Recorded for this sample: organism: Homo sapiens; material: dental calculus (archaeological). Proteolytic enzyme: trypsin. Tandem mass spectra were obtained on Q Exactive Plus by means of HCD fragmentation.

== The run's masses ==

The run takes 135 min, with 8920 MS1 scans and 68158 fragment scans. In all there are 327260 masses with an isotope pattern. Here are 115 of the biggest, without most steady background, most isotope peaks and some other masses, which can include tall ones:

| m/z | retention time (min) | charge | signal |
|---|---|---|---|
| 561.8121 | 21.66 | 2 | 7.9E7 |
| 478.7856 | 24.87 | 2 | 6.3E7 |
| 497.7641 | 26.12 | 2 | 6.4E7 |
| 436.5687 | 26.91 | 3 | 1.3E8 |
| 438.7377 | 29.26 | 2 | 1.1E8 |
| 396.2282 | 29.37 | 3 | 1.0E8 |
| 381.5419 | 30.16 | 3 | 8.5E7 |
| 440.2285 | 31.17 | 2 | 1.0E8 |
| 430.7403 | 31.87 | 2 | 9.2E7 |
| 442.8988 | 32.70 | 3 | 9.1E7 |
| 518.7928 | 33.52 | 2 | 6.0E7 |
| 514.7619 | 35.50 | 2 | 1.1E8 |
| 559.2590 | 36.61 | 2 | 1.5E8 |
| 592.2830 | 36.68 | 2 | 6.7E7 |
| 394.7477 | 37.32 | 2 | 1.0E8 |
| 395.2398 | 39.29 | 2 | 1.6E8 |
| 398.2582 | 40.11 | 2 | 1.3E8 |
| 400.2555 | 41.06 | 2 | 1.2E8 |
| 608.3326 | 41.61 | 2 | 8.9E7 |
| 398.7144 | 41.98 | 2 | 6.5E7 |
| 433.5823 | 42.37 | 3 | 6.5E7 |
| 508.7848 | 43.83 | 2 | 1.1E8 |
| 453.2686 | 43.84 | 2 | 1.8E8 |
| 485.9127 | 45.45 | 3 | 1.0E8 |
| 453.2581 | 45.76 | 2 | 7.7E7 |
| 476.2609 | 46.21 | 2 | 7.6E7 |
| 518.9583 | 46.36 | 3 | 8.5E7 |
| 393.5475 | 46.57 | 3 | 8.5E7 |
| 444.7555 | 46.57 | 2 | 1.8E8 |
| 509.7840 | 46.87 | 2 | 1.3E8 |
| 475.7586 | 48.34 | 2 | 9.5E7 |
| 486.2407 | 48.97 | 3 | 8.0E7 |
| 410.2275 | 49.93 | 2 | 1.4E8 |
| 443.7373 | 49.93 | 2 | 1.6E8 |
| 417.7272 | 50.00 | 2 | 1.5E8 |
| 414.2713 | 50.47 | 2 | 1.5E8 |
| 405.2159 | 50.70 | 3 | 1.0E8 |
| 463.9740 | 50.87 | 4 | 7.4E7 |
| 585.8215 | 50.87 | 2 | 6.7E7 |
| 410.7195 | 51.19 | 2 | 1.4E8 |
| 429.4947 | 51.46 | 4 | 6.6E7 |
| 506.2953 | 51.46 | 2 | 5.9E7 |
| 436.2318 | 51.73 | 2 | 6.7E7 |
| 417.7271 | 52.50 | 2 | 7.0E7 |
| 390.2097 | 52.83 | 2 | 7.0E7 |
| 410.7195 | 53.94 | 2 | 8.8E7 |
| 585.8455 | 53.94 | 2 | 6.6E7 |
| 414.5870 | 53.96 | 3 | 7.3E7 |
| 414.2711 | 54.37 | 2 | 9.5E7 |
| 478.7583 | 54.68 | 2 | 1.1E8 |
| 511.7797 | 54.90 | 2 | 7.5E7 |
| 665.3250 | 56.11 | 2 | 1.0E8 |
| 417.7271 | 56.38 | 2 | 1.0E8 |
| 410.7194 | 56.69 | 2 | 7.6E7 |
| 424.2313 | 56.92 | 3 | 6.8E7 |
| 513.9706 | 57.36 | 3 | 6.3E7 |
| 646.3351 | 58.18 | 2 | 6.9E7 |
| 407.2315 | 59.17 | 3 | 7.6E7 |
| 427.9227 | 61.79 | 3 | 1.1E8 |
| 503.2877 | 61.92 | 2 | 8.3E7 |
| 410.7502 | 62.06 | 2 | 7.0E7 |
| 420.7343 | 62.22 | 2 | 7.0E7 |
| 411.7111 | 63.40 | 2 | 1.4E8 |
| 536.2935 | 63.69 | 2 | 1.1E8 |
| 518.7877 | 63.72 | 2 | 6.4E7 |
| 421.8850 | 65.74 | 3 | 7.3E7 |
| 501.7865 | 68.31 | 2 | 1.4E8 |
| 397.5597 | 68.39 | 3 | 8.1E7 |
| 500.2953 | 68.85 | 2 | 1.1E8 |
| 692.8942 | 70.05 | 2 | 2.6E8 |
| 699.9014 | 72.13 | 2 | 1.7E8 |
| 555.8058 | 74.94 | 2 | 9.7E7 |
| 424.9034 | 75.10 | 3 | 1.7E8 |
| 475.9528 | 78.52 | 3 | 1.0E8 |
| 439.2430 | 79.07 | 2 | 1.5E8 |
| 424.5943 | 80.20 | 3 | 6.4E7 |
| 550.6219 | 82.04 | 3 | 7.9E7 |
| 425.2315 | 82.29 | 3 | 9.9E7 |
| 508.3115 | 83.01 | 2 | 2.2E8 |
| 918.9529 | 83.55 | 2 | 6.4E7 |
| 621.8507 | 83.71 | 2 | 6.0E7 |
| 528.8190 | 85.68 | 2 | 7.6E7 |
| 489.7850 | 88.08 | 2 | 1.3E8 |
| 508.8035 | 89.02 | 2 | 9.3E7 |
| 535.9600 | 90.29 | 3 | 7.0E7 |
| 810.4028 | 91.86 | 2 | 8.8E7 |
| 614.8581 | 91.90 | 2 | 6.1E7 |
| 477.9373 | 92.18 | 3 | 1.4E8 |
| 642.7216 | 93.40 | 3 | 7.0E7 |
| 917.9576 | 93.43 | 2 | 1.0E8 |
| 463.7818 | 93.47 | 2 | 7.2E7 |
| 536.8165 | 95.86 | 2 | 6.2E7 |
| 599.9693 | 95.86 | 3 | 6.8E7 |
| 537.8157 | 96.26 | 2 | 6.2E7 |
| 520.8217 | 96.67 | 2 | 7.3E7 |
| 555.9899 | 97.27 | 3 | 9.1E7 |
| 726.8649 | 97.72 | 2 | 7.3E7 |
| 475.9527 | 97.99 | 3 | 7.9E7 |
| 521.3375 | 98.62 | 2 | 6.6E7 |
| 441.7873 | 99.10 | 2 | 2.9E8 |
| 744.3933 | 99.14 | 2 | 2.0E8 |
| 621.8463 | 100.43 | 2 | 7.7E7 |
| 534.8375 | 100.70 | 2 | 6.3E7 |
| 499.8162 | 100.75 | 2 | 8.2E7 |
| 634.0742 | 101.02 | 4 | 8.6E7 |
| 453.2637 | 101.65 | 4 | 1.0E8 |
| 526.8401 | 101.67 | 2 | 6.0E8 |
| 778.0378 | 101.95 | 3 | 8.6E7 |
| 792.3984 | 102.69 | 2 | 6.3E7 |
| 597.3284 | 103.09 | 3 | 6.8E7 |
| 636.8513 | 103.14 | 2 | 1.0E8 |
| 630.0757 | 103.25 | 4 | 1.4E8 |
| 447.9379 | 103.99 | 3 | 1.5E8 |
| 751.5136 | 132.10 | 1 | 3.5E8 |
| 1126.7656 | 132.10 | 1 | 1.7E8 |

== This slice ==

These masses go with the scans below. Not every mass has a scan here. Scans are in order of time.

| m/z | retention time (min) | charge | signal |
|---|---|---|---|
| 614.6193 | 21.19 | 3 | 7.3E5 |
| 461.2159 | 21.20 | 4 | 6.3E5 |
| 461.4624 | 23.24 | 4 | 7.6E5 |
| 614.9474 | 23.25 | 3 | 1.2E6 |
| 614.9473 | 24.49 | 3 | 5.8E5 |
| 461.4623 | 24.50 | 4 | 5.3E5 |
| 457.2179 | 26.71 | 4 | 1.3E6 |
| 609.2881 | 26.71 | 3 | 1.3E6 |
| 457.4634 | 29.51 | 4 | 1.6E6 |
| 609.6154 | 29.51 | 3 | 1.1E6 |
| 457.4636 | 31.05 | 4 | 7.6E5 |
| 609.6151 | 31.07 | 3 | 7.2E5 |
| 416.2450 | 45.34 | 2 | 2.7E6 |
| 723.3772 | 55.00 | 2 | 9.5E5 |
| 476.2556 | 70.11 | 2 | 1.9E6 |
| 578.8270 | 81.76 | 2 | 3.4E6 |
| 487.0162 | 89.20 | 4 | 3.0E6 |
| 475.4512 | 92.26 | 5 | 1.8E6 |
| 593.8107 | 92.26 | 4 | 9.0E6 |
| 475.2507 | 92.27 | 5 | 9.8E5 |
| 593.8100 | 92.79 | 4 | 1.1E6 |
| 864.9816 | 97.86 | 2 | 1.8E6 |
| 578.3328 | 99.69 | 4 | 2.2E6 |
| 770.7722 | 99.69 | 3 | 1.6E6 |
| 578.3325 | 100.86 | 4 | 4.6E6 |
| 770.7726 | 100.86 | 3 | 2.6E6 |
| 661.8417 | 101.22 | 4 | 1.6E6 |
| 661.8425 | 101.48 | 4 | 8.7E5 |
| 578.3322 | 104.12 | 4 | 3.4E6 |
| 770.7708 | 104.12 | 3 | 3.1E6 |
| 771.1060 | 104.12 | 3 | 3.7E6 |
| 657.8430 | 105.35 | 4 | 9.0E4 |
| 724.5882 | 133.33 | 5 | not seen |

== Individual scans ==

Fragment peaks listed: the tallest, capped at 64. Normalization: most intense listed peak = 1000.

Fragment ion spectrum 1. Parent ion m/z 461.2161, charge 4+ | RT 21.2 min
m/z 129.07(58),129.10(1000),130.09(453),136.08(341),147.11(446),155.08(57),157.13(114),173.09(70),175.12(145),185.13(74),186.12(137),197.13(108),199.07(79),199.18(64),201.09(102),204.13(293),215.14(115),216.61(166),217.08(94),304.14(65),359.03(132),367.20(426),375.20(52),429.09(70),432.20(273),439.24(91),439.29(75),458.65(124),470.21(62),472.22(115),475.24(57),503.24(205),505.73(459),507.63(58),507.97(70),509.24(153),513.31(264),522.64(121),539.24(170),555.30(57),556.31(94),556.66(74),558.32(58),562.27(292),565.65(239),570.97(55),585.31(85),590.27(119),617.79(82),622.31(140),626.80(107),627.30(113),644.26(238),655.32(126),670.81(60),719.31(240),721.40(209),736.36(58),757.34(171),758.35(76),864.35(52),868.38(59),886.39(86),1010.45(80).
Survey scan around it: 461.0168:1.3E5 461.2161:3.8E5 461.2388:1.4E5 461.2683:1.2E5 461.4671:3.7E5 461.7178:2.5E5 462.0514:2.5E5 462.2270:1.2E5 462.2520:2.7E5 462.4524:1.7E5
Peptide: M(ox)RQASEIAERDGDYGK (prob. 0.99)
Peak annotations: [(129.10, "y1-H2O"), (130.09, "y1-NH3"), (136.08, "immonium Y"), (147.11, "y1"), (157.13, "int IA-CO"), (173.09, "int AE-CO"), (185.13, "int IA"), (186.12, "y2-H2O"), (199.07, "int SE-H2O"), (201.09, "int AE"), (204.13, "y2"), (216.61, "b3++"), (217.08, "int SE"), (304.14, "b2"), (367.20, "y3"), (432.20, "b3"), (439.24, "b4-CH4SO"), (470.21, "y8++"), (472.22, "int AERD"), (475.24, "a4"), (503.24, "b4"), (505.73, "y9++"), (539.24, "y5"), (562.27, "y10++"), (590.27, "b5"), (617.79, "y11-H2O++"), (626.80, "y11++"), (655.32, "b6-CH4SO"), (719.31, "b6"), (1010.45, "y9")]

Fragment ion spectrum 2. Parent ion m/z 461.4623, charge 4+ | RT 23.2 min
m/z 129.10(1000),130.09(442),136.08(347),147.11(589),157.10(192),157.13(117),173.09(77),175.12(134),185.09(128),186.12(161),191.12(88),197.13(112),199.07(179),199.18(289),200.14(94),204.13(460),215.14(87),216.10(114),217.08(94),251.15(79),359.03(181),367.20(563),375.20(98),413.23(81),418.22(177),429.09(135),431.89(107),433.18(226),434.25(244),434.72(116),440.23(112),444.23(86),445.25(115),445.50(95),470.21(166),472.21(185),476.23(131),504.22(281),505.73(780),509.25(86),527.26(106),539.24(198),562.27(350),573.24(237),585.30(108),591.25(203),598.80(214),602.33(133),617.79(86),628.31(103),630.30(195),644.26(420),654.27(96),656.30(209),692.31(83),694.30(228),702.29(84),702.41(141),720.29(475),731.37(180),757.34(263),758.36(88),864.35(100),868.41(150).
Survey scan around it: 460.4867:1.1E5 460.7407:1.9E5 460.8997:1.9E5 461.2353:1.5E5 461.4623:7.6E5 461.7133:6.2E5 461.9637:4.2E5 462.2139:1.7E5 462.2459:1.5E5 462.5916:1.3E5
Compared with scan 1, the neutral mass is about 0.98 Da heavier. Recurring here: scan 1's y1, y2, y3, y5, y8++, y9++ and y10++. Moved by the same mass: that scan's b3 to 433.18, b4 to 504.22, b5 to 591.25, b6 to 720.29.
Peptide: M(ox)RQ(deam)ASEIAERDGDYGK (prob. 0.90)
Peak annotations: [(129.10, "y1-H2O"), (130.09, "y1-NH3"), (136.08, "immonium Y"), (147.11, "y1"), (186.12, "y2-H2O"), (199.07, "int SE-H2O"), (204.13, "y2"), (217.08, "int SE"), (367.20, "y3"), (433.18, "b3"), (440.23, "b4-CH4SO"), (470.21, "y8++"), (472.21, "int AERD"), (476.23, "a4"), (504.22, "b4"), (505.73, "y9++"), (527.26, "b5-CH4SO"), (539.24, "y5"), (562.27, "y10++"), (573.24, "b5-H2O"), (591.25, "b5"), (617.79, "y11-H2O++"), (654.27, "y6"), (656.30, "b6-CH4SO"), (702.29, "b6-H2O"), (720.29, "b6")]

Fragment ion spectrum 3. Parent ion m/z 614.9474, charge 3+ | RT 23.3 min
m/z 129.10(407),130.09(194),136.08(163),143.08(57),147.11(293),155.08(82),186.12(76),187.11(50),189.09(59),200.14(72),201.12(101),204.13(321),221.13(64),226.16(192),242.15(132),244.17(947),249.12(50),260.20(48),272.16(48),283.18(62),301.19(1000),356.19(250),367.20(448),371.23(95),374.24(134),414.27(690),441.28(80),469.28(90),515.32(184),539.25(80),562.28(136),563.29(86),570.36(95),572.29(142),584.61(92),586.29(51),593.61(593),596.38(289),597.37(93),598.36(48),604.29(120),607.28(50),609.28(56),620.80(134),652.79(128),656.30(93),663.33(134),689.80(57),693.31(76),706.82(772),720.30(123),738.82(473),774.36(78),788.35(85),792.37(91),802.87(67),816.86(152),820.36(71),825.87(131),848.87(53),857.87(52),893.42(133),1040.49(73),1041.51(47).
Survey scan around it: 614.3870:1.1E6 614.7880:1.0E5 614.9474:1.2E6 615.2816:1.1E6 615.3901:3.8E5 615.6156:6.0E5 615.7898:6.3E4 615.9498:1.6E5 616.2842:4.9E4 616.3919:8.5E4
Same neutral mass as scan 2, in a different charge state and at about the same time. Shared peaks include scan 2's b6, y1, y2, y3, y5 and y10++.
Peptide: M(ox)RQ(deam)ASEIAERDGDYGK (prob. 0.75)
Peak annotations: [(129.10, "y1-H2O"), (130.09, "y1-NH3"), (136.08, "immonium Y"), (147.11, "y1"), (186.12, "y2-H2O"), (187.11, "y2-NH3"), (204.13, "y2"), (367.20, "y3"), (539.25, "y5"), (562.28, "y10++"), (586.29, "b10-H2O++"), (593.61, "prec-CH4SO+++"), (609.28, "prec-NH3+++"), (652.79, "b11++"), (656.30, "b6-CH4SO"), (720.30, "b6"), (738.82, "b13++"), (792.37, "y7-H2O"), (820.36, "b14++"), (848.87, "b15++")]

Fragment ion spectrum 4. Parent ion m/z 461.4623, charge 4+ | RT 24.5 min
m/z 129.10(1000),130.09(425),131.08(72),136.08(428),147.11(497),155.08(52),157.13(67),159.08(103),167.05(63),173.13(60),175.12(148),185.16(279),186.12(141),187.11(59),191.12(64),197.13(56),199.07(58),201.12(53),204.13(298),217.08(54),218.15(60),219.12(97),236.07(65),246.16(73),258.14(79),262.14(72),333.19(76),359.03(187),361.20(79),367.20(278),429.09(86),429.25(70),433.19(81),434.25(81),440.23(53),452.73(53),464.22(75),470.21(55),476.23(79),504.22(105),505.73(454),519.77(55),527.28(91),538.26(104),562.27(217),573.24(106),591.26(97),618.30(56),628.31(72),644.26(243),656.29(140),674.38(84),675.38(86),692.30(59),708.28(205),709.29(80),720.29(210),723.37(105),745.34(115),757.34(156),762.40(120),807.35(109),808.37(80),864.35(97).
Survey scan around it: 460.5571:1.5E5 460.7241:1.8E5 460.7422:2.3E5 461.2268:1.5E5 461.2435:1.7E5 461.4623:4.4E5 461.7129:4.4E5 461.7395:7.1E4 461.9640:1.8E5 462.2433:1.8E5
Same precursor as scan 2. The peaks in common include scan 2's b5, b6, y1, y2, y3, y8++, y9++ and y10++.
Peptide: M(ox)RQ(deam)ASEIAERDGDYGK (prob. 0.98)
Peak annotations: [(129.10, "y1-H2O"), (130.09, "y1-NH3"), (136.08, "immonium Y"), (147.11, "y1"), (186.12, "y2-H2O"), (187.11, "y2-NH3"), (204.13, "y2"), (367.20, "y3"), (433.19, "b3"), (440.23, "b4-CH4SO"), (464.22, "y4-H2O"), (470.21, "y8++"), (476.23, "a4"), (504.22, "b4"), (505.73, "y9++"), (562.27, "y10++"), (573.24, "b5-H2O"), (591.26, "b5"), (692.30, "a6"), (720.29, "b6")]

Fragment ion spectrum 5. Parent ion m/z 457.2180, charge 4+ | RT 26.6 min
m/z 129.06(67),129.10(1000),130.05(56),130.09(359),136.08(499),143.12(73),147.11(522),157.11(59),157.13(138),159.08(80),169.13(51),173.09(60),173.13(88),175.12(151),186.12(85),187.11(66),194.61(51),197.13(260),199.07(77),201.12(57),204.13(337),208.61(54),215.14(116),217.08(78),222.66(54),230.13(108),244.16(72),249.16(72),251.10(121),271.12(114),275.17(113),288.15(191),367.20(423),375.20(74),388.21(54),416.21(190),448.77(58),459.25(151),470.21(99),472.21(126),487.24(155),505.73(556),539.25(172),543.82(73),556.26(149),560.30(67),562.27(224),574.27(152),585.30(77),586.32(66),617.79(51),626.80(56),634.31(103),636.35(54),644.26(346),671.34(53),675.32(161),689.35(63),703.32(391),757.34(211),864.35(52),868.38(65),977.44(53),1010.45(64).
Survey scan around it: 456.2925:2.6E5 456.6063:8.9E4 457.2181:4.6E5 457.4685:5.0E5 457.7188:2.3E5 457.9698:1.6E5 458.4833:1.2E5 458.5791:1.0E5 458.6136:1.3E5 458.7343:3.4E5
Against scan 1, the neutral mass is about 15.99 Da lighter. Recurring here: scan 1's y2, y3, y5, y8++, y9, y9++, y10++ and y11++. Shifted by that mass, divided by the ion's charge: scan 1's b2 to 288.15, b3 to 416.21, b3++ to 208.61, b5 to 574.27, b6 to 703.32.
Peptide: MRQASEIAERDGDYGK (prob. 0.99)
Peak annotations: [(129.10, "y1-H2O"), (130.09, "y1-NH3"), (136.08, "immonium Y"), (147.11, "y1"), (159.08, "int AS"), (186.12, "y2-H2O"), (187.11, "y2-NH3"), (199.07, "int SE-H2O"), (204.13, "y2"), (208.61, "b3++"), (217.08, "int SE"), (271.12, "b2-NH3"), (288.15, "b2"), (367.20, "y3"), (388.21, "a3"), (416.21, "b3"), (470.21, "y8++"), (472.21, "int AERD"), (505.73, "y9++"), (539.25, "y5"), (556.26, "b5-H2O"), (562.27, "y10++"), (574.27, "b5"), (617.79, "y11-H2O++"), (626.80, "y11++"), (675.32, "a6"), (703.32, "b6"), (1010.45, "y9")]

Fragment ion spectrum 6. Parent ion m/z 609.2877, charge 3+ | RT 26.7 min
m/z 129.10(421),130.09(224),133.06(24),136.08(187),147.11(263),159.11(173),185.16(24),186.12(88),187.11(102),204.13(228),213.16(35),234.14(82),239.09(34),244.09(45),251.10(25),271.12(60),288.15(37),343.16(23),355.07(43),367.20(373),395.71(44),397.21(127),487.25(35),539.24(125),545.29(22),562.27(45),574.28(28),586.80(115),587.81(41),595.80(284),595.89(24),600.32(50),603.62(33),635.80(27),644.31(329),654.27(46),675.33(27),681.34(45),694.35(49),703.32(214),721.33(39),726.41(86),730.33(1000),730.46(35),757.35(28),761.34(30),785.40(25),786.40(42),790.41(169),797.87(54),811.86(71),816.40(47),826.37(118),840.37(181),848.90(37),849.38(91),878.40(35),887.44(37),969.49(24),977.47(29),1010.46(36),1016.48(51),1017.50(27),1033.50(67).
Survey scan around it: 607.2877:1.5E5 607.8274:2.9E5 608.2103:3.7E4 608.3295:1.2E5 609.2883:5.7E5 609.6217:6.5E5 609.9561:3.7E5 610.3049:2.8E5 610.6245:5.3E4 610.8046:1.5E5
The same neutral mass as scan 5, in a different charge state and at about the same time. The peaks in common include that scan's b5, b6, y1, y2, y3, y5, y9 and y10++.
Peptide: MRQASEIAERDGDYGK (prob. 0.99)
Peak annotations: [(129.10, "y1-H2O"), (130.09, "y1-NH3"), (136.08, "immonium Y"), (147.11, "y1"), (186.12, "y2-H2O"), (187.11, "y2-NH3"), (204.13, "y2"), (271.12, "b2-NH3"), (288.15, "b2"), (343.16, "b6-H2O++"), (367.20, "y3"), (487.25, "b4"), (539.24, "y5"), (562.27, "y10++"), (574.28, "b5"), (586.80, "b10++"), (603.62, "prec-NH3+++"), (635.80, "b11-NH3++"), (644.31, "b11++"), (654.27, "y6"), (703.32, "b6"), (721.33, "b13-H2O++"), (730.33, "b13++"), (761.34, "y14-NH3++"), (811.86, "b14++"), (816.40, "b7"), (840.37, "b15++"), (887.44, "b8"), (1010.46, "y9"), (1016.48, "b9")]

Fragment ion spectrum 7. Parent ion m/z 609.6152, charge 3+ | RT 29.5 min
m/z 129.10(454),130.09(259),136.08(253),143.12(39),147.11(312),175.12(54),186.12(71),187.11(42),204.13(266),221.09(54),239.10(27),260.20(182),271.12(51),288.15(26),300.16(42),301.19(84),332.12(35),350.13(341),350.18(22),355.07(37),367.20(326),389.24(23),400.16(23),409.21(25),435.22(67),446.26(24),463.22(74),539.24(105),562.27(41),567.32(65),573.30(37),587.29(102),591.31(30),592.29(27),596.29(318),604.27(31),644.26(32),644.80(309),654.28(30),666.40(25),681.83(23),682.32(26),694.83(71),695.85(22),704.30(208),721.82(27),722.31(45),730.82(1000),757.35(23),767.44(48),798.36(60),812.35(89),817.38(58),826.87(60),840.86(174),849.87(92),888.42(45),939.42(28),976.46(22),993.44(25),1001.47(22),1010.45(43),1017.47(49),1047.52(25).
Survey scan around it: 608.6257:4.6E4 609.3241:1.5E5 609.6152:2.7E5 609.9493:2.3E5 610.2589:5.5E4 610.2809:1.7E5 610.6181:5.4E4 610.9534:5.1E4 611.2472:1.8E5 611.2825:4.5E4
Against scan 5, this peptide measures about 0.98 Da heavier. Shared peaks include that scan's b2, y1, y2, y3, y5, y9 and y10++. Moved by the same mass: that scan's b6 to 704.30.
Peptide: MRQ(deam)ASEIAERDGDYGK (prob. 0.95)
Peak annotations: [(129.10, "y1-H2O"), (130.09, "y1-NH3"), (136.08, "immonium Y"), (147.11, "y1"), (186.12, "y2-H2O"), (187.11, "y2-NH3"), (204.13, "y2"), (221.09, "int YG"), (271.12, "b2-NH3"), (288.15, "b2"), (367.20, "y3"), (400.16, "b3-NH3"), (539.24, "y5"), (562.27, "y10++"), (587.29, "b10++"), (644.80, "b11++"), (704.30, "b6"), (721.82, "b13-H2O++"), (722.31, "b13-NH3++"), (730.82, "b13++"), (812.35, "b14++"), (817.38, "b7"), (840.86, "b15++"), (888.42, "b8"), (939.42, "y8"), (1010.45, "y9"), (1017.47, "b9")]

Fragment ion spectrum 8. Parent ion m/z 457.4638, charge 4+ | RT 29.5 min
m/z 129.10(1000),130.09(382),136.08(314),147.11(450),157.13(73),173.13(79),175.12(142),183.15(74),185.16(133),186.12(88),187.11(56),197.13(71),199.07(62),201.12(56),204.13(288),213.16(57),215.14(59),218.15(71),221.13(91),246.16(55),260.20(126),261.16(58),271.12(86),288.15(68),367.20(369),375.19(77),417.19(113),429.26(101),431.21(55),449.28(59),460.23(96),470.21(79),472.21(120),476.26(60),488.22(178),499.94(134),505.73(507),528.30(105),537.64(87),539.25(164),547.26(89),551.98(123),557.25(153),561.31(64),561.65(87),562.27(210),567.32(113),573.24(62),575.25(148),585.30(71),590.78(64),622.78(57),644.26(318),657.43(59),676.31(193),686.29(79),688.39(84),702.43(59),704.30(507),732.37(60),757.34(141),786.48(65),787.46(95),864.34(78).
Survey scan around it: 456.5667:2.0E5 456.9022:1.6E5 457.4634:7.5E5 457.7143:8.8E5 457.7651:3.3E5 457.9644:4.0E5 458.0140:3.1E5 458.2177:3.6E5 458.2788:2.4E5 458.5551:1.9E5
Same neutral mass as scan 7, at another charge and at about the same time. Recurring here: scan 7's b2, b6, y1, y2, y3, y5 and y10++.
Peptide: MRQ(deam)ASEIAERDGDYGK (prob. 0.98)
Peak annotations: [(129.10, "y1-H2O"), (130.09, "y1-NH3"), (136.08, "immonium Y"), (147.11, "y1"), (186.12, "y2-H2O"), (187.11, "y2-NH3"), (204.13, "y2"), (271.12, "b2-NH3"), (288.15, "b2"), (367.20, "y3"), (417.19, "b3"), (460.23, "a4"), (470.21, "y8++"), (472.21, "int AERD"), (488.22, "b4"), (505.73, "y9++"), (539.25, "y5"), (557.25, "b5-H2O"), (562.27, "y10++"), (676.31, "a6"), (686.29, "b6-H2O"), (704.30, "b6")]

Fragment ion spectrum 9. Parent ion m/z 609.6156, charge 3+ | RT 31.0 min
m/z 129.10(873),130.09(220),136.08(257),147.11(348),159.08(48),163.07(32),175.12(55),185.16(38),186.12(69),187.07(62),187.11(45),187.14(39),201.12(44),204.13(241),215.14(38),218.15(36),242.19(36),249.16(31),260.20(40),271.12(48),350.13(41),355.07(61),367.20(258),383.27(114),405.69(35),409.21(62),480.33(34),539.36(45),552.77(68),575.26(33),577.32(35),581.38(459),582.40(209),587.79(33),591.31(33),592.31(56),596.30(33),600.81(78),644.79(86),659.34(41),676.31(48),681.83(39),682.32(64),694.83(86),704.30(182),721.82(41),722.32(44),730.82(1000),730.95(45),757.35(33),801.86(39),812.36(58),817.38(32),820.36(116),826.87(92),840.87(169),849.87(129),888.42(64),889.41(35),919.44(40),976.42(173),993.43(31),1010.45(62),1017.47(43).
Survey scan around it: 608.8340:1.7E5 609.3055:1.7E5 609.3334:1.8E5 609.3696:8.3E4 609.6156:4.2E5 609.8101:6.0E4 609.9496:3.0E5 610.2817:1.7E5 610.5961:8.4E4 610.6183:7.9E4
Same neutral mass as scan 8, in a different charge state, but 2 min later. Recurring here: that scan's b6, y1, y2 and y3.
Peptide: MRQ(deam)ASEIAERDGDYGK (prob. 0.95)
Peak annotations: [(129.10, "y1-H2O"), (130.09, "y1-NH3"), (136.08, "immonium Y"), (147.11, "y1"), (159.08, "int AS"), (186.12, "y2-H2O"), (187.11, "y2-NH3"), (204.13, "y2"), (271.12, "b2-NH3"), (367.20, "y3"), (405.69, "y7++"), (575.26, "b5"), (644.79, "b11++"), (676.31, "a6"), (704.30, "b6"), (721.82, "b13-H2O++"), (722.32, "b13-NH3++"), (730.82, "b13++"), (812.36, "b14++"), (817.38, "b7"), (840.87, "b15++"), (888.42, "b8"), (993.43, "y9-NH3"), (1010.45, "y9"), (1017.47, "b9")]

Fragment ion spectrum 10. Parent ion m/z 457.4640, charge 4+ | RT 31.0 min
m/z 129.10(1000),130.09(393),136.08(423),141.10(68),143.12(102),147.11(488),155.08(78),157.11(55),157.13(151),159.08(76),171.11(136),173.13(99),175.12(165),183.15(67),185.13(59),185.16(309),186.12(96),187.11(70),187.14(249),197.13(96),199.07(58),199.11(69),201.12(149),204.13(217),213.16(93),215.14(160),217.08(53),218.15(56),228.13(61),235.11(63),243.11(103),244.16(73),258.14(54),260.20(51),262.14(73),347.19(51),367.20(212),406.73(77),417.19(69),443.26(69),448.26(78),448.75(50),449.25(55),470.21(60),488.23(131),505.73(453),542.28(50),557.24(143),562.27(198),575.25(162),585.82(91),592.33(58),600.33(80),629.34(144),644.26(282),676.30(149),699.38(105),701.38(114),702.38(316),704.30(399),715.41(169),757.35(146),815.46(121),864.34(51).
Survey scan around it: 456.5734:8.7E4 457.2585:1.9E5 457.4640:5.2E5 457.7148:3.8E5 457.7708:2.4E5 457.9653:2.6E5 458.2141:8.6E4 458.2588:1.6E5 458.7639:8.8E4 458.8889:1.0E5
Same precursor as scan 8, but 2 min later. The peaks in common include that scan's b4, b6, y1, y2, y3, y8++, y9++ and y10++.
Peptide: MRQ(deam)ASEIAERDGDYGK (prob. 0.98)
Peak annotations: [(129.10, "y1-H2O"), (130.09, "y1-NH3"), (136.08, "immonium Y"), (147.11, "y1"), (186.12, "y2-H2O"), (187.11, "y2-NH3"), (204.13, "y2"), (367.20, "y3"), (417.19, "b3"), (470.21, "y8++"), (488.23, "b4"), (505.73, "y9++"), (557.24, "b5-H2O"), (562.27, "y10++"), (575.25, "b5"), (676.30, "a6"), (704.30, "b6")]

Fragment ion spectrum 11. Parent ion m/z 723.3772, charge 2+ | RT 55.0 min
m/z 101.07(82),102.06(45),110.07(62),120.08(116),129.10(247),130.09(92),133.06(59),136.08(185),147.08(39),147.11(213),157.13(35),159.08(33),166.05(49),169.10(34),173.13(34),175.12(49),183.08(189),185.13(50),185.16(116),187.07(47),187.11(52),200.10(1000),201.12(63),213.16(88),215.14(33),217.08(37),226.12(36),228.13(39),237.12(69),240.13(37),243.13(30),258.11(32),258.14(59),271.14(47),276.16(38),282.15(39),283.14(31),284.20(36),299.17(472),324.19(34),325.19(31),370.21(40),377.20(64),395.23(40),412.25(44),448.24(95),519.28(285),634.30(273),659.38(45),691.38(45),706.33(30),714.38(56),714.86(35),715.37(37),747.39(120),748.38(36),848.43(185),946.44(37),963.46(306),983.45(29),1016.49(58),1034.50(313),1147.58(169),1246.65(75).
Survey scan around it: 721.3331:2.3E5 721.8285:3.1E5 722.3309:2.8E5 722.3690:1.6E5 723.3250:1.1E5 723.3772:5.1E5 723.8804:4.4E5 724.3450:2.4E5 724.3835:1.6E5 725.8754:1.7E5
Peptide: AQVLADTLDAATEK (prob. 0.99)
Peak annotations: [(101.07, "immonium Q"), (102.06, "immonium E"), (129.10, "y1-H2O"), (130.09, "y1-NH3"), (147.11, "y1"), (157.13, "int LA-CO"), (159.08, "int AD-CO"), (183.08, "b2-NH3"), (185.13, "int LA"), (185.16, "int VL-CO"), (187.07, "int AD"), (200.10, "b2"), (213.16, "int VL"), (215.14, "int TL"), (217.08, "int DT"), (228.13, "int QV"), (258.11, "int DAA"), (258.14, "y2-H2O"), (276.16, "y2"), (282.15, "b3-NH3"), (284.20, "int VLA"), (299.17, "b3"), (377.20, "y3"), (395.23, "b4-NH3"), (412.25, "b4"), (448.24, "y4"), (519.28, "y5"), (634.30, "y6"), (714.38, "prec-H2O++"), (714.86, "prec-NH3++"), (715.37, "prec-NH3++ iso1"), (747.39, "y7"), (848.43, "y8"), (946.44, "y9-NH3"), (963.46, "y9"), (1016.49, "y10-H2O"), (1034.50, "y10"), (1147.58, "y11"), (1246.65, "y12")]

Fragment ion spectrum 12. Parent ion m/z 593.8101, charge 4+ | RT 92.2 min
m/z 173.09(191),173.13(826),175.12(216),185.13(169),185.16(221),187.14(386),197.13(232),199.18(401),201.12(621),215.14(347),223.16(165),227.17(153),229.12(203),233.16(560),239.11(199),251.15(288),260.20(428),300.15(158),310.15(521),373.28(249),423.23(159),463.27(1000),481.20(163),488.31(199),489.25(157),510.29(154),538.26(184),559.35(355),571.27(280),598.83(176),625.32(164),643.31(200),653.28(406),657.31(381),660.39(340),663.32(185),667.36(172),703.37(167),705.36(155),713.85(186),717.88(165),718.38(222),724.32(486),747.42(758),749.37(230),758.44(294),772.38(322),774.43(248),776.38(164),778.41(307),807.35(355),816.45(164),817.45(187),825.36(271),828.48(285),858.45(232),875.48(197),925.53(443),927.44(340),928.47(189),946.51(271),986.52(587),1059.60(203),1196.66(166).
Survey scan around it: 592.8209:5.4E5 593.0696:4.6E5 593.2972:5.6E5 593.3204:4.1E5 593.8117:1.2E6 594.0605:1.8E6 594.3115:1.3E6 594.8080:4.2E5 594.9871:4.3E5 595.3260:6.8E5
Peptide: TAHLDDATLTHHLAQSTADLLK (prob. 0.99)
Peak annotations: [(173.09, "b2"), (185.13, "int LA"), (187.14, "y3++"), (197.13, "int TL-H2O"), (199.18, "int LL-CO"), (201.12, "int LD-CO"), (215.14, "int TL"), (223.16, "int HL-CO"), (227.17, "int LL"), (229.12, "int LD"), (239.11, "int TH"), (251.15, "int HL"), (260.20, "y2"), (300.15, "int ADL"), (310.15, "b3"), (373.28, "y3"), (423.23, "b4"), (481.20, "int HLDD"), (488.31, "y4"), (489.25, "int LTHH"), (538.26, "b5"), (559.35, "y5"), (598.83, "y11++"), (653.28, "b6"), (657.31, "b12++"), (660.39, "y6"), (667.36, "y12++"), (713.85, "b13++"), (717.88, "y13++"), (718.38, "y13++ iso1"), (724.32, "b7"), (747.42, "y7"), (749.37, "b14++"), (774.43, "y14++"), (807.35, "b8-H2O"), (825.36, "b8"), (858.45, "y8-NH3"), (875.48, "y8"), (946.51, "y9"), (1059.60, "y10"), (1196.66, "y11")]

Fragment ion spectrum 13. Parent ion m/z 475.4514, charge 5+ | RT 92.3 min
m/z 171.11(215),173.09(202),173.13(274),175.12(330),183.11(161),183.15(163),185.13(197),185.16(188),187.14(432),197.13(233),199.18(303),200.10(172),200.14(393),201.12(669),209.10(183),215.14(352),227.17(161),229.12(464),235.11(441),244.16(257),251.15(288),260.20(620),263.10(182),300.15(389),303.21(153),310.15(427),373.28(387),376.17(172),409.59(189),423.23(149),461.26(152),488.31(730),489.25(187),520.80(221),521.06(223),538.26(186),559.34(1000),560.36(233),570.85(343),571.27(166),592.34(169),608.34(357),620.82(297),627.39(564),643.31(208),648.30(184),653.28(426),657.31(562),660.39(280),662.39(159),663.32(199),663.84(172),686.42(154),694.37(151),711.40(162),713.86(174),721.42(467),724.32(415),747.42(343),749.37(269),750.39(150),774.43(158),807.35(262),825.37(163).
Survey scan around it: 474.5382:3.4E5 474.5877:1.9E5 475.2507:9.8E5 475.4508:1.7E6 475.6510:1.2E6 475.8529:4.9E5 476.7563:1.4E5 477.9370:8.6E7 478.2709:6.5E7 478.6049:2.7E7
Peptide: TAHLDDATLTHHLAQSTADLLK with an M+1 precursor (prob. 0.99)
Peak annotations: [(173.09, "b2"), (187.14, "y3++"), (260.20, "y2"), (300.15, "int ADL"), (310.15, "b3"), (373.28, "y3"), (376.17, "int THH"), (423.23, "b4"), (488.31, "y4"), (538.26, "b5"), (559.34, "y5"), (653.28, "b6"), (657.31, "b12++"), (660.39, "y6"), (724.32, "b7"), (747.42, "y7"), (749.37, "b14++"), (774.43, "y14++"), (807.35, "b8-H2O"), (825.37, "b8")]

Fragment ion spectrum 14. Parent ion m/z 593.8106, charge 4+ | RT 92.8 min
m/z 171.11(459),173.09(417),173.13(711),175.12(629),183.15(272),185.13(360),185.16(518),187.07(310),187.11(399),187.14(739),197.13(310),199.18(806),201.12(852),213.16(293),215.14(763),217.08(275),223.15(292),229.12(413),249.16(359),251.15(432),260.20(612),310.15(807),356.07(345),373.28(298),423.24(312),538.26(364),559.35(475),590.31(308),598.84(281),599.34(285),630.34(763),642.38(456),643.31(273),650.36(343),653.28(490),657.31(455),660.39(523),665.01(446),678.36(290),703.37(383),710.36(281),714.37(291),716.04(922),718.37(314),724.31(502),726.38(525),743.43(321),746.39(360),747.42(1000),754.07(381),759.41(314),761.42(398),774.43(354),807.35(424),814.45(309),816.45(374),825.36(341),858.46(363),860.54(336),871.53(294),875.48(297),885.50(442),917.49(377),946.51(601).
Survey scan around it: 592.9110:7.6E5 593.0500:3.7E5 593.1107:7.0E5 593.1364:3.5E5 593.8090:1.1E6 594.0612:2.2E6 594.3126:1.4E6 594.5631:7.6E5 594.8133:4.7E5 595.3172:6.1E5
Same precursor as scan 12. Recurring here: scan 12's y3++, y5, y6, y7, y8, y9, y11++ and y14++.
Peptide: TAHLDDATLTHHLAQSTADLLK (prob. 0.99)
Peak annotations: [(173.09, "b2"), (187.14, "y3++"), (260.20, "y2"), (310.15, "b3"), (373.28, "y3"), (423.24, "b4"), (538.26, "b5"), (559.35, "y5"), (598.84, "y11++"), (599.34, "y11++ iso1"), (642.38, "y6-H2O"), (653.28, "b6"), (657.31, "b12++"), (660.39, "y6"), (724.31, "b7"), (747.42, "y7"), (774.43, "y14++"), (807.35, "b8-H2O"), (816.45, "y15-NH3++"), (825.36, "b8"), (858.46, "y8-NH3"), (875.48, "y8"), (946.51, "y9")]

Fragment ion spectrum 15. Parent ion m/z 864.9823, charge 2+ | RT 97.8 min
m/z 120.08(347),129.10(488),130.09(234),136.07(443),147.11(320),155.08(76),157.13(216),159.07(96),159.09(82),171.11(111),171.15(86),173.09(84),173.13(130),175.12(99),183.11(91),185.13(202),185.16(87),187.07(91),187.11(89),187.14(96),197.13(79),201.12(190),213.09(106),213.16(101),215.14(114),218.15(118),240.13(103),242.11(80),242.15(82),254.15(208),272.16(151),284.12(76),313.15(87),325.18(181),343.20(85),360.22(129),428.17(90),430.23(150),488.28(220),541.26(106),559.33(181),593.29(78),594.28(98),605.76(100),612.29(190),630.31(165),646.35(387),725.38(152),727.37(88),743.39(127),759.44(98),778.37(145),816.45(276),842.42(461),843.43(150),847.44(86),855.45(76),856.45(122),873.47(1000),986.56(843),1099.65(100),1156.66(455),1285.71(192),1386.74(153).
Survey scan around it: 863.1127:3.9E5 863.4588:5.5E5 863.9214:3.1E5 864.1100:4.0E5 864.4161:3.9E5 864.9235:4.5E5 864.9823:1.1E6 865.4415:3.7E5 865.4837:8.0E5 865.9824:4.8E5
Peptide: ALSASE(me)GILGGISAGANVK (prob. 0.85)
Peak annotations: [(129.10, "y1-H2O"), (130.09, "y1-NH3"), (147.11, "y1"), (157.13, "a2"), (159.07, "int SA"), (171.11, "int GI"), (173.13, "int LS-CO"), (183.11, "int LS-H2O"), (185.13, "b2"), (201.12, "int LS"), (254.15, "b3-H2O"), (272.16, "b3"), (325.18, "b4-H2O"), (343.20, "b4"), (360.22, "y3"), (430.23, "b5"), (488.28, "y5"), (612.29, "b7-H2O"), (630.31, "b7"), (646.35, "y7"), (725.38, "b8-H2O"), (743.39, "b8"), (759.44, "y8"), (816.45, "y9"), (873.47, "y10"), (986.56, "y11"), (1099.65, "y12"), (1156.66, "y13"), (1386.74, "y15")]

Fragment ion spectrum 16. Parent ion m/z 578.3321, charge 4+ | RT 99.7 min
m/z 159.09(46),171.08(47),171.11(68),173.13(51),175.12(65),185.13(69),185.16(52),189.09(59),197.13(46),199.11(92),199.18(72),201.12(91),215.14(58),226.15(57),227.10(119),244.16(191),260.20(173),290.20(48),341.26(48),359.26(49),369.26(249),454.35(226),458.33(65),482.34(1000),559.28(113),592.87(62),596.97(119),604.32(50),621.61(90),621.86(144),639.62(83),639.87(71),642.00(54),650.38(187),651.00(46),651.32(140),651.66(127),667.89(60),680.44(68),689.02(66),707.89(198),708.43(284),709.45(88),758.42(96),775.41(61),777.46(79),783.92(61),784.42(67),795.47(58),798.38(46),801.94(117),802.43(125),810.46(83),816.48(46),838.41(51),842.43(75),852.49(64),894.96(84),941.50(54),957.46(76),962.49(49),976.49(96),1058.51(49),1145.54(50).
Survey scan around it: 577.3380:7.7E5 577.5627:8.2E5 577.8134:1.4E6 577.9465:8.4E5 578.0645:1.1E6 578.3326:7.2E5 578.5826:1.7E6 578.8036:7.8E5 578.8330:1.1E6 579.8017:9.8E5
Peptide: RIVLPESTDDRVLTAADVVLK (prob. 0.99)
Peak annotations: [(171.08, "int ST-H2O"), (189.09, "int ST"), (197.13, "int LT-H2O"), (199.11, "int PE-CO"), (215.14, "int LT"), (227.10, "int PE"), (260.20, "y2"), (290.20, "b5++"), (341.26, "a3"), (359.26, "y3"), (369.26, "b3"), (454.35, "a4"), (458.33, "y4"), (482.34, "b4"), (592.87, "y11++"), (650.38, "y12++"), (707.89, "y13++"), (758.42, "y14++"), (777.46, "b7-H2O"), (795.47, "b7"), (801.94, "y15++"), (802.43, "y15++ iso1"), (816.48, "y8")]

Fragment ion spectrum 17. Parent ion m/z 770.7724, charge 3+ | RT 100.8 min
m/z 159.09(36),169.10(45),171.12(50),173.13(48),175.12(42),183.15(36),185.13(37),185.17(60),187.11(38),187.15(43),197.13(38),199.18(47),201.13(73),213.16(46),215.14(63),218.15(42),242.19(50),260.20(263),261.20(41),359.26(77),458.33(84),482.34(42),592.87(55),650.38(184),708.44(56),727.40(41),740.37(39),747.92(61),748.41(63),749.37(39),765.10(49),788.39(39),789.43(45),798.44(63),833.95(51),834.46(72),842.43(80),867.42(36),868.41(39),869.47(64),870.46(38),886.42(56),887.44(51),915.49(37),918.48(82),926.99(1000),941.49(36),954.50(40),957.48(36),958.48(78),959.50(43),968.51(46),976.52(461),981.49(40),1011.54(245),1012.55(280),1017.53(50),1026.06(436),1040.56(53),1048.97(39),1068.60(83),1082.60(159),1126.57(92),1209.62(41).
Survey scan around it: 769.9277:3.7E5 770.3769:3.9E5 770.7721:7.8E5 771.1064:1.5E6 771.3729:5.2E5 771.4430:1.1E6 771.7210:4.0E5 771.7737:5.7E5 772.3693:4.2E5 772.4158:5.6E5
Same neutral mass as scan 16, in a different charge state. Recurring here: scan 16's b4, y3, y4, y11++ and y12++.
Peptide: RIVLPESTDDRVLTAADVVLK (prob. 0.99)
Peak annotations: [(185.13, "b3++"), (359.26, "y3"), (458.33, "y4"), (482.34, "b4"), (592.87, "y11++"), (650.38, "y12++"), (708.44, "b6"), (747.92, "b13++"), (748.41, "b13++ iso1"), (765.10, "prec-NH3+++"), (789.43, "b14-H2O++"), (798.44, "b14++"), (833.95, "b15++"), (834.46, "b15++ iso1"), (869.47, "b16++"), (918.48, "b17-NH3++"), (926.99, "b17++"), (976.52, "b18++"), (1011.54, "b9"), (1012.55, "y19-NH3++"), (1017.53, "b19-NH3++"), (1026.06, "b19++"), (1068.60, "y20-H2O++"), (1082.60, "b20++"), (1126.57, "b10")]

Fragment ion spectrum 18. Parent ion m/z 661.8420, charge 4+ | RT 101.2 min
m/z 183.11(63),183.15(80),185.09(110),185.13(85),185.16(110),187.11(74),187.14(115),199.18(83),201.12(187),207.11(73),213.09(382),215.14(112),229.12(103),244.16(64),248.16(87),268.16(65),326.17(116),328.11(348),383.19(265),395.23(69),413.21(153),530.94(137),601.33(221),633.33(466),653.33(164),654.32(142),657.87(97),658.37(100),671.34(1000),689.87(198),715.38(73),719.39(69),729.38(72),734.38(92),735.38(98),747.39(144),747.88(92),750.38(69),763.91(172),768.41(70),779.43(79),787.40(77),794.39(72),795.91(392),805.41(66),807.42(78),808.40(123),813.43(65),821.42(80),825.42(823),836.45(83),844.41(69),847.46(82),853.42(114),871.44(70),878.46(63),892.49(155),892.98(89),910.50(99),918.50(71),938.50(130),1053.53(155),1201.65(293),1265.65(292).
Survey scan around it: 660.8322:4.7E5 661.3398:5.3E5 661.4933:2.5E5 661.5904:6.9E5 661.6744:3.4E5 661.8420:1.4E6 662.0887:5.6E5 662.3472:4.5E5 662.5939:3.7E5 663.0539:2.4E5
Peptide: QRITGDPGIDPDIPM(ox)ELRVEFTK with an M+1 precursor (prob. 0.90); or QRITGDPGIDPDIP(ox)MELRVEFTK with an M+1 precursor (prob. 0.05)
Same sequence; the site is what is uncertain.
Peak annotations (best match): [(185.09, "int DP-CO"), (187.14, "int IT-CO"), (201.12, "int ID-CO"), (213.09, "int DP"), (215.14, "int IT"), (229.12, "int ID"), (248.16, "y2"), (268.16, "int PGI"), (326.17, "int IDP"), (328.11, "int DPD"), (383.19, "int DPGI"), (395.23, "y3"), (413.21, "b8++"), (530.94, "y13+++"), (601.33, "y10-CH4SO++"), (633.33, "y10++"), (653.33, "b6-H2O"), (654.32, "b6-NH3"), (657.87, "y11-CH4SO++"), (658.37, "y11-CH4SO++ iso1"), (671.34, "b6"), (689.87, "y11++"), (750.38, "b20+++"), (763.91, "y13-CH4SO++"), (779.43, "y6"), (787.40, "y13-NH3++"), (795.91, "y13++"), (821.42, "y14-CH4SO++"), (825.42, "b8"), (853.42, "y14++"), (910.50, "a9"), (938.50, "b9"), (1053.53, "b10"), (1201.65, "y10-CH4SO"), (1265.65, "y10")]

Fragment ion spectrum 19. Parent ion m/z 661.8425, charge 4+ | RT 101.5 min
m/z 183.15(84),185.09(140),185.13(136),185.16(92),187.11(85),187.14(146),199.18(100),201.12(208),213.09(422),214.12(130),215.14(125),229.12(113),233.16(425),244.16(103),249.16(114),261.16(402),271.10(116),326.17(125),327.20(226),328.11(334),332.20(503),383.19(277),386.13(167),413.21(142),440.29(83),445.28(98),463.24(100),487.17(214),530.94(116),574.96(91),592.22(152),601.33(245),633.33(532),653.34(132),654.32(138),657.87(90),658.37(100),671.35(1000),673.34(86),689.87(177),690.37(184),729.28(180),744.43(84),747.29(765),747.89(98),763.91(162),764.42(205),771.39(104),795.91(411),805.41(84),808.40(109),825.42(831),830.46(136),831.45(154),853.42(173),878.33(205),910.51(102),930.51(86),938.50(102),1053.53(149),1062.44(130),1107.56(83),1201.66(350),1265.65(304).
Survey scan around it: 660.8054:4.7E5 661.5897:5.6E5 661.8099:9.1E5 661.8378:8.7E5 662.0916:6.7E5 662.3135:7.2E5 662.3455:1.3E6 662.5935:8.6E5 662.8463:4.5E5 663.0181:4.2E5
Peptide: QRITGDPGIDPDIPM(ox)ELRVEFTK with an M+1 precursor (prob. 0.85)
Peak annotations: [(326.17, "int IDP"), (328.11, "int DPD"), (383.19, "int DPGI"), (413.21, "b8++"), (530.94, "y13+++"), (601.33, "y10-CH4SO++"), (633.33, "y10++"), (653.34, "b6-H2O"), (654.32, "b6-NH3"), (657.87, "y11-CH4SO++"), (671.35, "b6"), (689.87, "y11++"), (690.37, "y11++ iso1"), (763.91, "y13-CH4SO++"), (764.42, "y13-CH4SO++ iso1"), (795.91, "y13++"), (808.40, "b8-NH3"), (825.42, "b8"), (853.42, "y14++"), (910.51, "a9"), (938.50, "b9"), (1053.53, "b10"), (1201.66, "y10-CH4SO"), (1265.65, "y10")]

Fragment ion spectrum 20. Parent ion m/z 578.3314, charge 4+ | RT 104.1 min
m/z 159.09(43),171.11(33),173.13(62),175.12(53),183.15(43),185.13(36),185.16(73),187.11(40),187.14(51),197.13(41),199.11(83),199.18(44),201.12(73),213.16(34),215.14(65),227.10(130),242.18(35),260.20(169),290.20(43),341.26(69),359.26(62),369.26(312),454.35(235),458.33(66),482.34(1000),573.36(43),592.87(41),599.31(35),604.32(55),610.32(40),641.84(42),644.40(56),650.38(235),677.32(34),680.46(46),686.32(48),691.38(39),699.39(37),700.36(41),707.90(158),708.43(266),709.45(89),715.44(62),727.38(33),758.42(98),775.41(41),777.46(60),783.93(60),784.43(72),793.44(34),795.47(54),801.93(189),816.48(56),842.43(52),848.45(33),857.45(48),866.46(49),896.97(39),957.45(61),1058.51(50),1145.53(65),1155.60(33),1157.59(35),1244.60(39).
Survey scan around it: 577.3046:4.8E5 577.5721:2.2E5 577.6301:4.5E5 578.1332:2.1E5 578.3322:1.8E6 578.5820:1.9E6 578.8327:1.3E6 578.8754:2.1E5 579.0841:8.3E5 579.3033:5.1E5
The same neutral mass as scan 17, in a different charge state, but 3 min later. The peaks in common include scan 17's b4, b6, y3, y4, y11++ and y12++.
Peptide: RIVLPESTDDRVLTAADVVLK (prob. 0.99)
Peak annotations: [(185.16, "int IV-CO"), (187.14, "int LT-CO"), (197.13, "int LT-H2O"), (199.11, "int PE-CO"), (213.16, "int IV"), (215.14, "int LT"), (227.10, "int PE"), (242.18, "y2-H2O"), (260.20, "y2"), (290.20, "b5++"), (341.26, "a3"), (359.26, "y3"), (369.26, "b3"), (454.35, "a4"), (458.33, "y4"), (482.34, "b4"), (573.36, "y5"), (592.87, "y11++"), (610.32, "y17+++"), (641.84, "b11++"), (650.38, "y12++"), (691.38, "b12++"), (707.90, "y13++"), (708.43, "b6"), (715.44, "y7"), (758.42, "y14++"), (777.46, "b7-H2O"), (795.47, "b7"), (801.93, "y15++"), (816.48, "y8"), (857.45, "y16-H2O++"), (866.46, "y16++")]

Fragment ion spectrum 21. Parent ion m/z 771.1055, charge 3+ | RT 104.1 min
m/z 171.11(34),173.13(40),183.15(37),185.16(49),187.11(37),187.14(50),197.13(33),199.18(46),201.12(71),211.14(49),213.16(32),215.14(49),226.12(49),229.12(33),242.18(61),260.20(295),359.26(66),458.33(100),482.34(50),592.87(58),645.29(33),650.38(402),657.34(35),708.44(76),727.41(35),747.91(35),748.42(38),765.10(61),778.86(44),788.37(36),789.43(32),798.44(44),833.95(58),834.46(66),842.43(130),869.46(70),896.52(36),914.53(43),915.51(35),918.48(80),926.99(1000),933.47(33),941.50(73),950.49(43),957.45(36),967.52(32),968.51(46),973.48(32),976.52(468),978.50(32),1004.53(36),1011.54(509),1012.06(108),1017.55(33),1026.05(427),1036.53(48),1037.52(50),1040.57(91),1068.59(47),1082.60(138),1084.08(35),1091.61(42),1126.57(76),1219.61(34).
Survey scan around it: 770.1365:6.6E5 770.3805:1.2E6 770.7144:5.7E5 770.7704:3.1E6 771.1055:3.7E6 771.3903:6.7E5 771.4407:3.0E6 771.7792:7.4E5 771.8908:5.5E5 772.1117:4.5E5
Peptide: RIVLPESTDDRVLTAADVVLK with an M+1 precursor (prob. 0.99)
Peak annotations: [(183.15, "int LP-CO"), (185.16, "int IV-CO"), (187.14, "int LT-CO"), (197.13, "int LT-H2O"), (211.14, "int LP"), (213.16, "int IV"), (215.14, "int LT"), (242.18, "y2-H2O"), (260.20, "y2"), (359.26, "y3"), (458.33, "y4"), (482.34, "b4"), (592.87, "y11++"), (650.38, "y12++"), (708.44, "b6"), (747.91, "b13++"), (748.42, "b13++ iso1"), (765.10, "prec-NH3+++"), (789.43, "b14-H2O++"), (798.44, "b14++"), (833.95, "b15++"), (834.46, "b15++ iso1"), (896.52, "b8"), (918.48, "b17-NH3++"), (926.99, "b17++"), (967.52, "b18-H2O++"), (976.52, "b18++"), (1011.54, "b9"), (1012.06, "y19-H2O++"), (1017.55, "b19-NH3++"), (1026.05, "b19++"), (1068.59, "y20-H2O++"), (1082.60, "b20++"), (1126.57, "b10")]

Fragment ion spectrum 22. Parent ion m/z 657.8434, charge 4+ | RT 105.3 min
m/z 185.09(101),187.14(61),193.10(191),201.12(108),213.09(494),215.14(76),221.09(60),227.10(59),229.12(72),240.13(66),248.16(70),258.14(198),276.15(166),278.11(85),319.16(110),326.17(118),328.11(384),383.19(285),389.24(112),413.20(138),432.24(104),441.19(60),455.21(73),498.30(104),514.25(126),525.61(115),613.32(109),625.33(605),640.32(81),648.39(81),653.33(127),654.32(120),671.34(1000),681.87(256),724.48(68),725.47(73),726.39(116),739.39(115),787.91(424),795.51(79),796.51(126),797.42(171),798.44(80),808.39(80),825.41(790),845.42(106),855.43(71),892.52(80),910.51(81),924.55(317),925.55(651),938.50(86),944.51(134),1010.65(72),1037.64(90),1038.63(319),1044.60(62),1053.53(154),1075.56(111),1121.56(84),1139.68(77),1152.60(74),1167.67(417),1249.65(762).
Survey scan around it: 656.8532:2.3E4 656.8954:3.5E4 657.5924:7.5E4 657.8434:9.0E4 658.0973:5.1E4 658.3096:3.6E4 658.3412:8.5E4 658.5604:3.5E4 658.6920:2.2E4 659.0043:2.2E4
Peptide: QRITGDPGIDPDIPMELRVEFTK with an M+1 precursor (prob. 0.90)
Peak annotations: [(185.09, "int DP-CO"), (187.14, "int IT-CO"), (201.12, "int ID-CO"), (213.09, "int DP"), (215.14, "int IT"), (229.12, "int ID"), (248.16, "y2"), (326.17, "int IDP"), (328.11, "int DPD"), (383.19, "int DPGI"), (441.19, "int IDPD"), (498.30, "int ELRV"), (525.61, "y13+++"), (625.33, "y10++"), (653.33, "prec-NH3++++"), (654.32, "b6-NH3"), (671.34, "b6"), (681.87, "y11++"), (726.39, "int PMELRV"), (739.39, "y12++"), (787.91, "y13++"), (797.42, "a8"), (808.39, "b8-NH3"), (825.41, "b8"), (845.42, "y14++"), (892.52, "y7"), (910.51, "a9"), (938.50, "b9"), (1053.53, "b10"), (1152.60, "y9"), (1249.65, "y10")]

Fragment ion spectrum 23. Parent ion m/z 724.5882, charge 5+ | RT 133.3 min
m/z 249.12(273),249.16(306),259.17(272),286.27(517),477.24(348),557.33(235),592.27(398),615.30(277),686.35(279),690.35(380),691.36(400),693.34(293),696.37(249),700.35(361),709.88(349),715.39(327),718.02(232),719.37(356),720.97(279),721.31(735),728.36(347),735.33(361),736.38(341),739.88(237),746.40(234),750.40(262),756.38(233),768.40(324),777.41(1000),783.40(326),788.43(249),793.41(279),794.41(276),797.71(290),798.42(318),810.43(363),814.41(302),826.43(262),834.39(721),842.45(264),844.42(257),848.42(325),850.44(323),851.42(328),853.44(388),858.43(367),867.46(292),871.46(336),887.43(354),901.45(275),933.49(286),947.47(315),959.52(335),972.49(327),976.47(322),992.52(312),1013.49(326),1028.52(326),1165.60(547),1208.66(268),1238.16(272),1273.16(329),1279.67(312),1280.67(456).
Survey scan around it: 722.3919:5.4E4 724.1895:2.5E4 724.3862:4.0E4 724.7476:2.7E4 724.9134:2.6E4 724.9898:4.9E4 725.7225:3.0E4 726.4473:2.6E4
Peptide: no reliable match

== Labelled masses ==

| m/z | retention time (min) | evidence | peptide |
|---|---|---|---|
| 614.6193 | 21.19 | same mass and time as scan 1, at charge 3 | M(ox)RQASEIAERDGDYGK |
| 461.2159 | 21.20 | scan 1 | M(ox)RQASEIAERDGDYGK |
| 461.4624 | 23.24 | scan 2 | M(ox)RQ(deam)ASEIAERDGDYGK |
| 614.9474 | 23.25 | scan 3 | M(ox)RQ(deam)ASEIAERDGDYGK (uncertain) |
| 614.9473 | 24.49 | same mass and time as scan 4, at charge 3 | M(ox)RQ(deam)ASEIAERDGDYGK |
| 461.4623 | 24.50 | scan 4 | M(ox)RQ(deam)ASEIAERDGDYGK |
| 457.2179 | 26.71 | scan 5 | MRQASEIAERDGDYGK |
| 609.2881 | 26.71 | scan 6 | MRQASEIAERDGDYGK |
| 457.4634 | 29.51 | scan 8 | MRQ(deam)ASEIAERDGDYGK |
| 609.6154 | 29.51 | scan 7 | MRQ(deam)ASEIAERDGDYGK |
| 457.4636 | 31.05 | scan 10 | MRQ(deam)ASEIAERDGDYGK |
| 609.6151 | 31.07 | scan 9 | MRQ(deam)ASEIAERDGDYGK |
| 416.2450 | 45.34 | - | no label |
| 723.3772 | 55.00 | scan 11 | AQVLADTLDAATEK |
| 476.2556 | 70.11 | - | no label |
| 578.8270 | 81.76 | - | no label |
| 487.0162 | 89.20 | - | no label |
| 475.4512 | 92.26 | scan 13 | TAHLDDATLTHHLAQSTADLLK with an M+1 precursor |
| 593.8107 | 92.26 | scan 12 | TAHLDDATLTHHLAQSTADLLK |
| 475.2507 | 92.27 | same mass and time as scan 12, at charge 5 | TAHLDDATLTHHLAQSTADLLK |
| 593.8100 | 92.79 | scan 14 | TAHLDDATLTHHLAQSTADLLK |
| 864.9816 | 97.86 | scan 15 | ALSASE(me)GILGGISAGANVK |
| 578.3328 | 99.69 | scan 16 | RIVLPESTDDRVLTAADVVLK |
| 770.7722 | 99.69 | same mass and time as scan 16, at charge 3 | RIVLPESTDDRVLTAADVVLK |
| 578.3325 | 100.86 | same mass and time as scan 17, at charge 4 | RIVLPESTDDRVLTAADVVLK |
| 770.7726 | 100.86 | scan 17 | RIVLPESTDDRVLTAADVVLK |
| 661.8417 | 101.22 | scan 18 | QRITGDPGIDPDIPM(ox)ELRVEFTK with an M+1 precursor (site uncertain) |
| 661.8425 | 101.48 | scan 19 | QRITGDPGIDPDIPM(ox)ELRVEFTK with an M+1 precursor |
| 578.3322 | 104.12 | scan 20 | RIVLPESTDDRVLTAADVVLK |
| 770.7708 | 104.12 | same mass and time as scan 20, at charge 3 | RIVLPESTDDRVLTAADVVLK |
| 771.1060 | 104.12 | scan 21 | RIVLPESTDDRVLTAADVVLK with an M+1 precursor |
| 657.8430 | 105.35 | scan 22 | QRITGDPGIDPDIPMELRVEFTK with an M+1 precursor |
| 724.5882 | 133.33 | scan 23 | no label |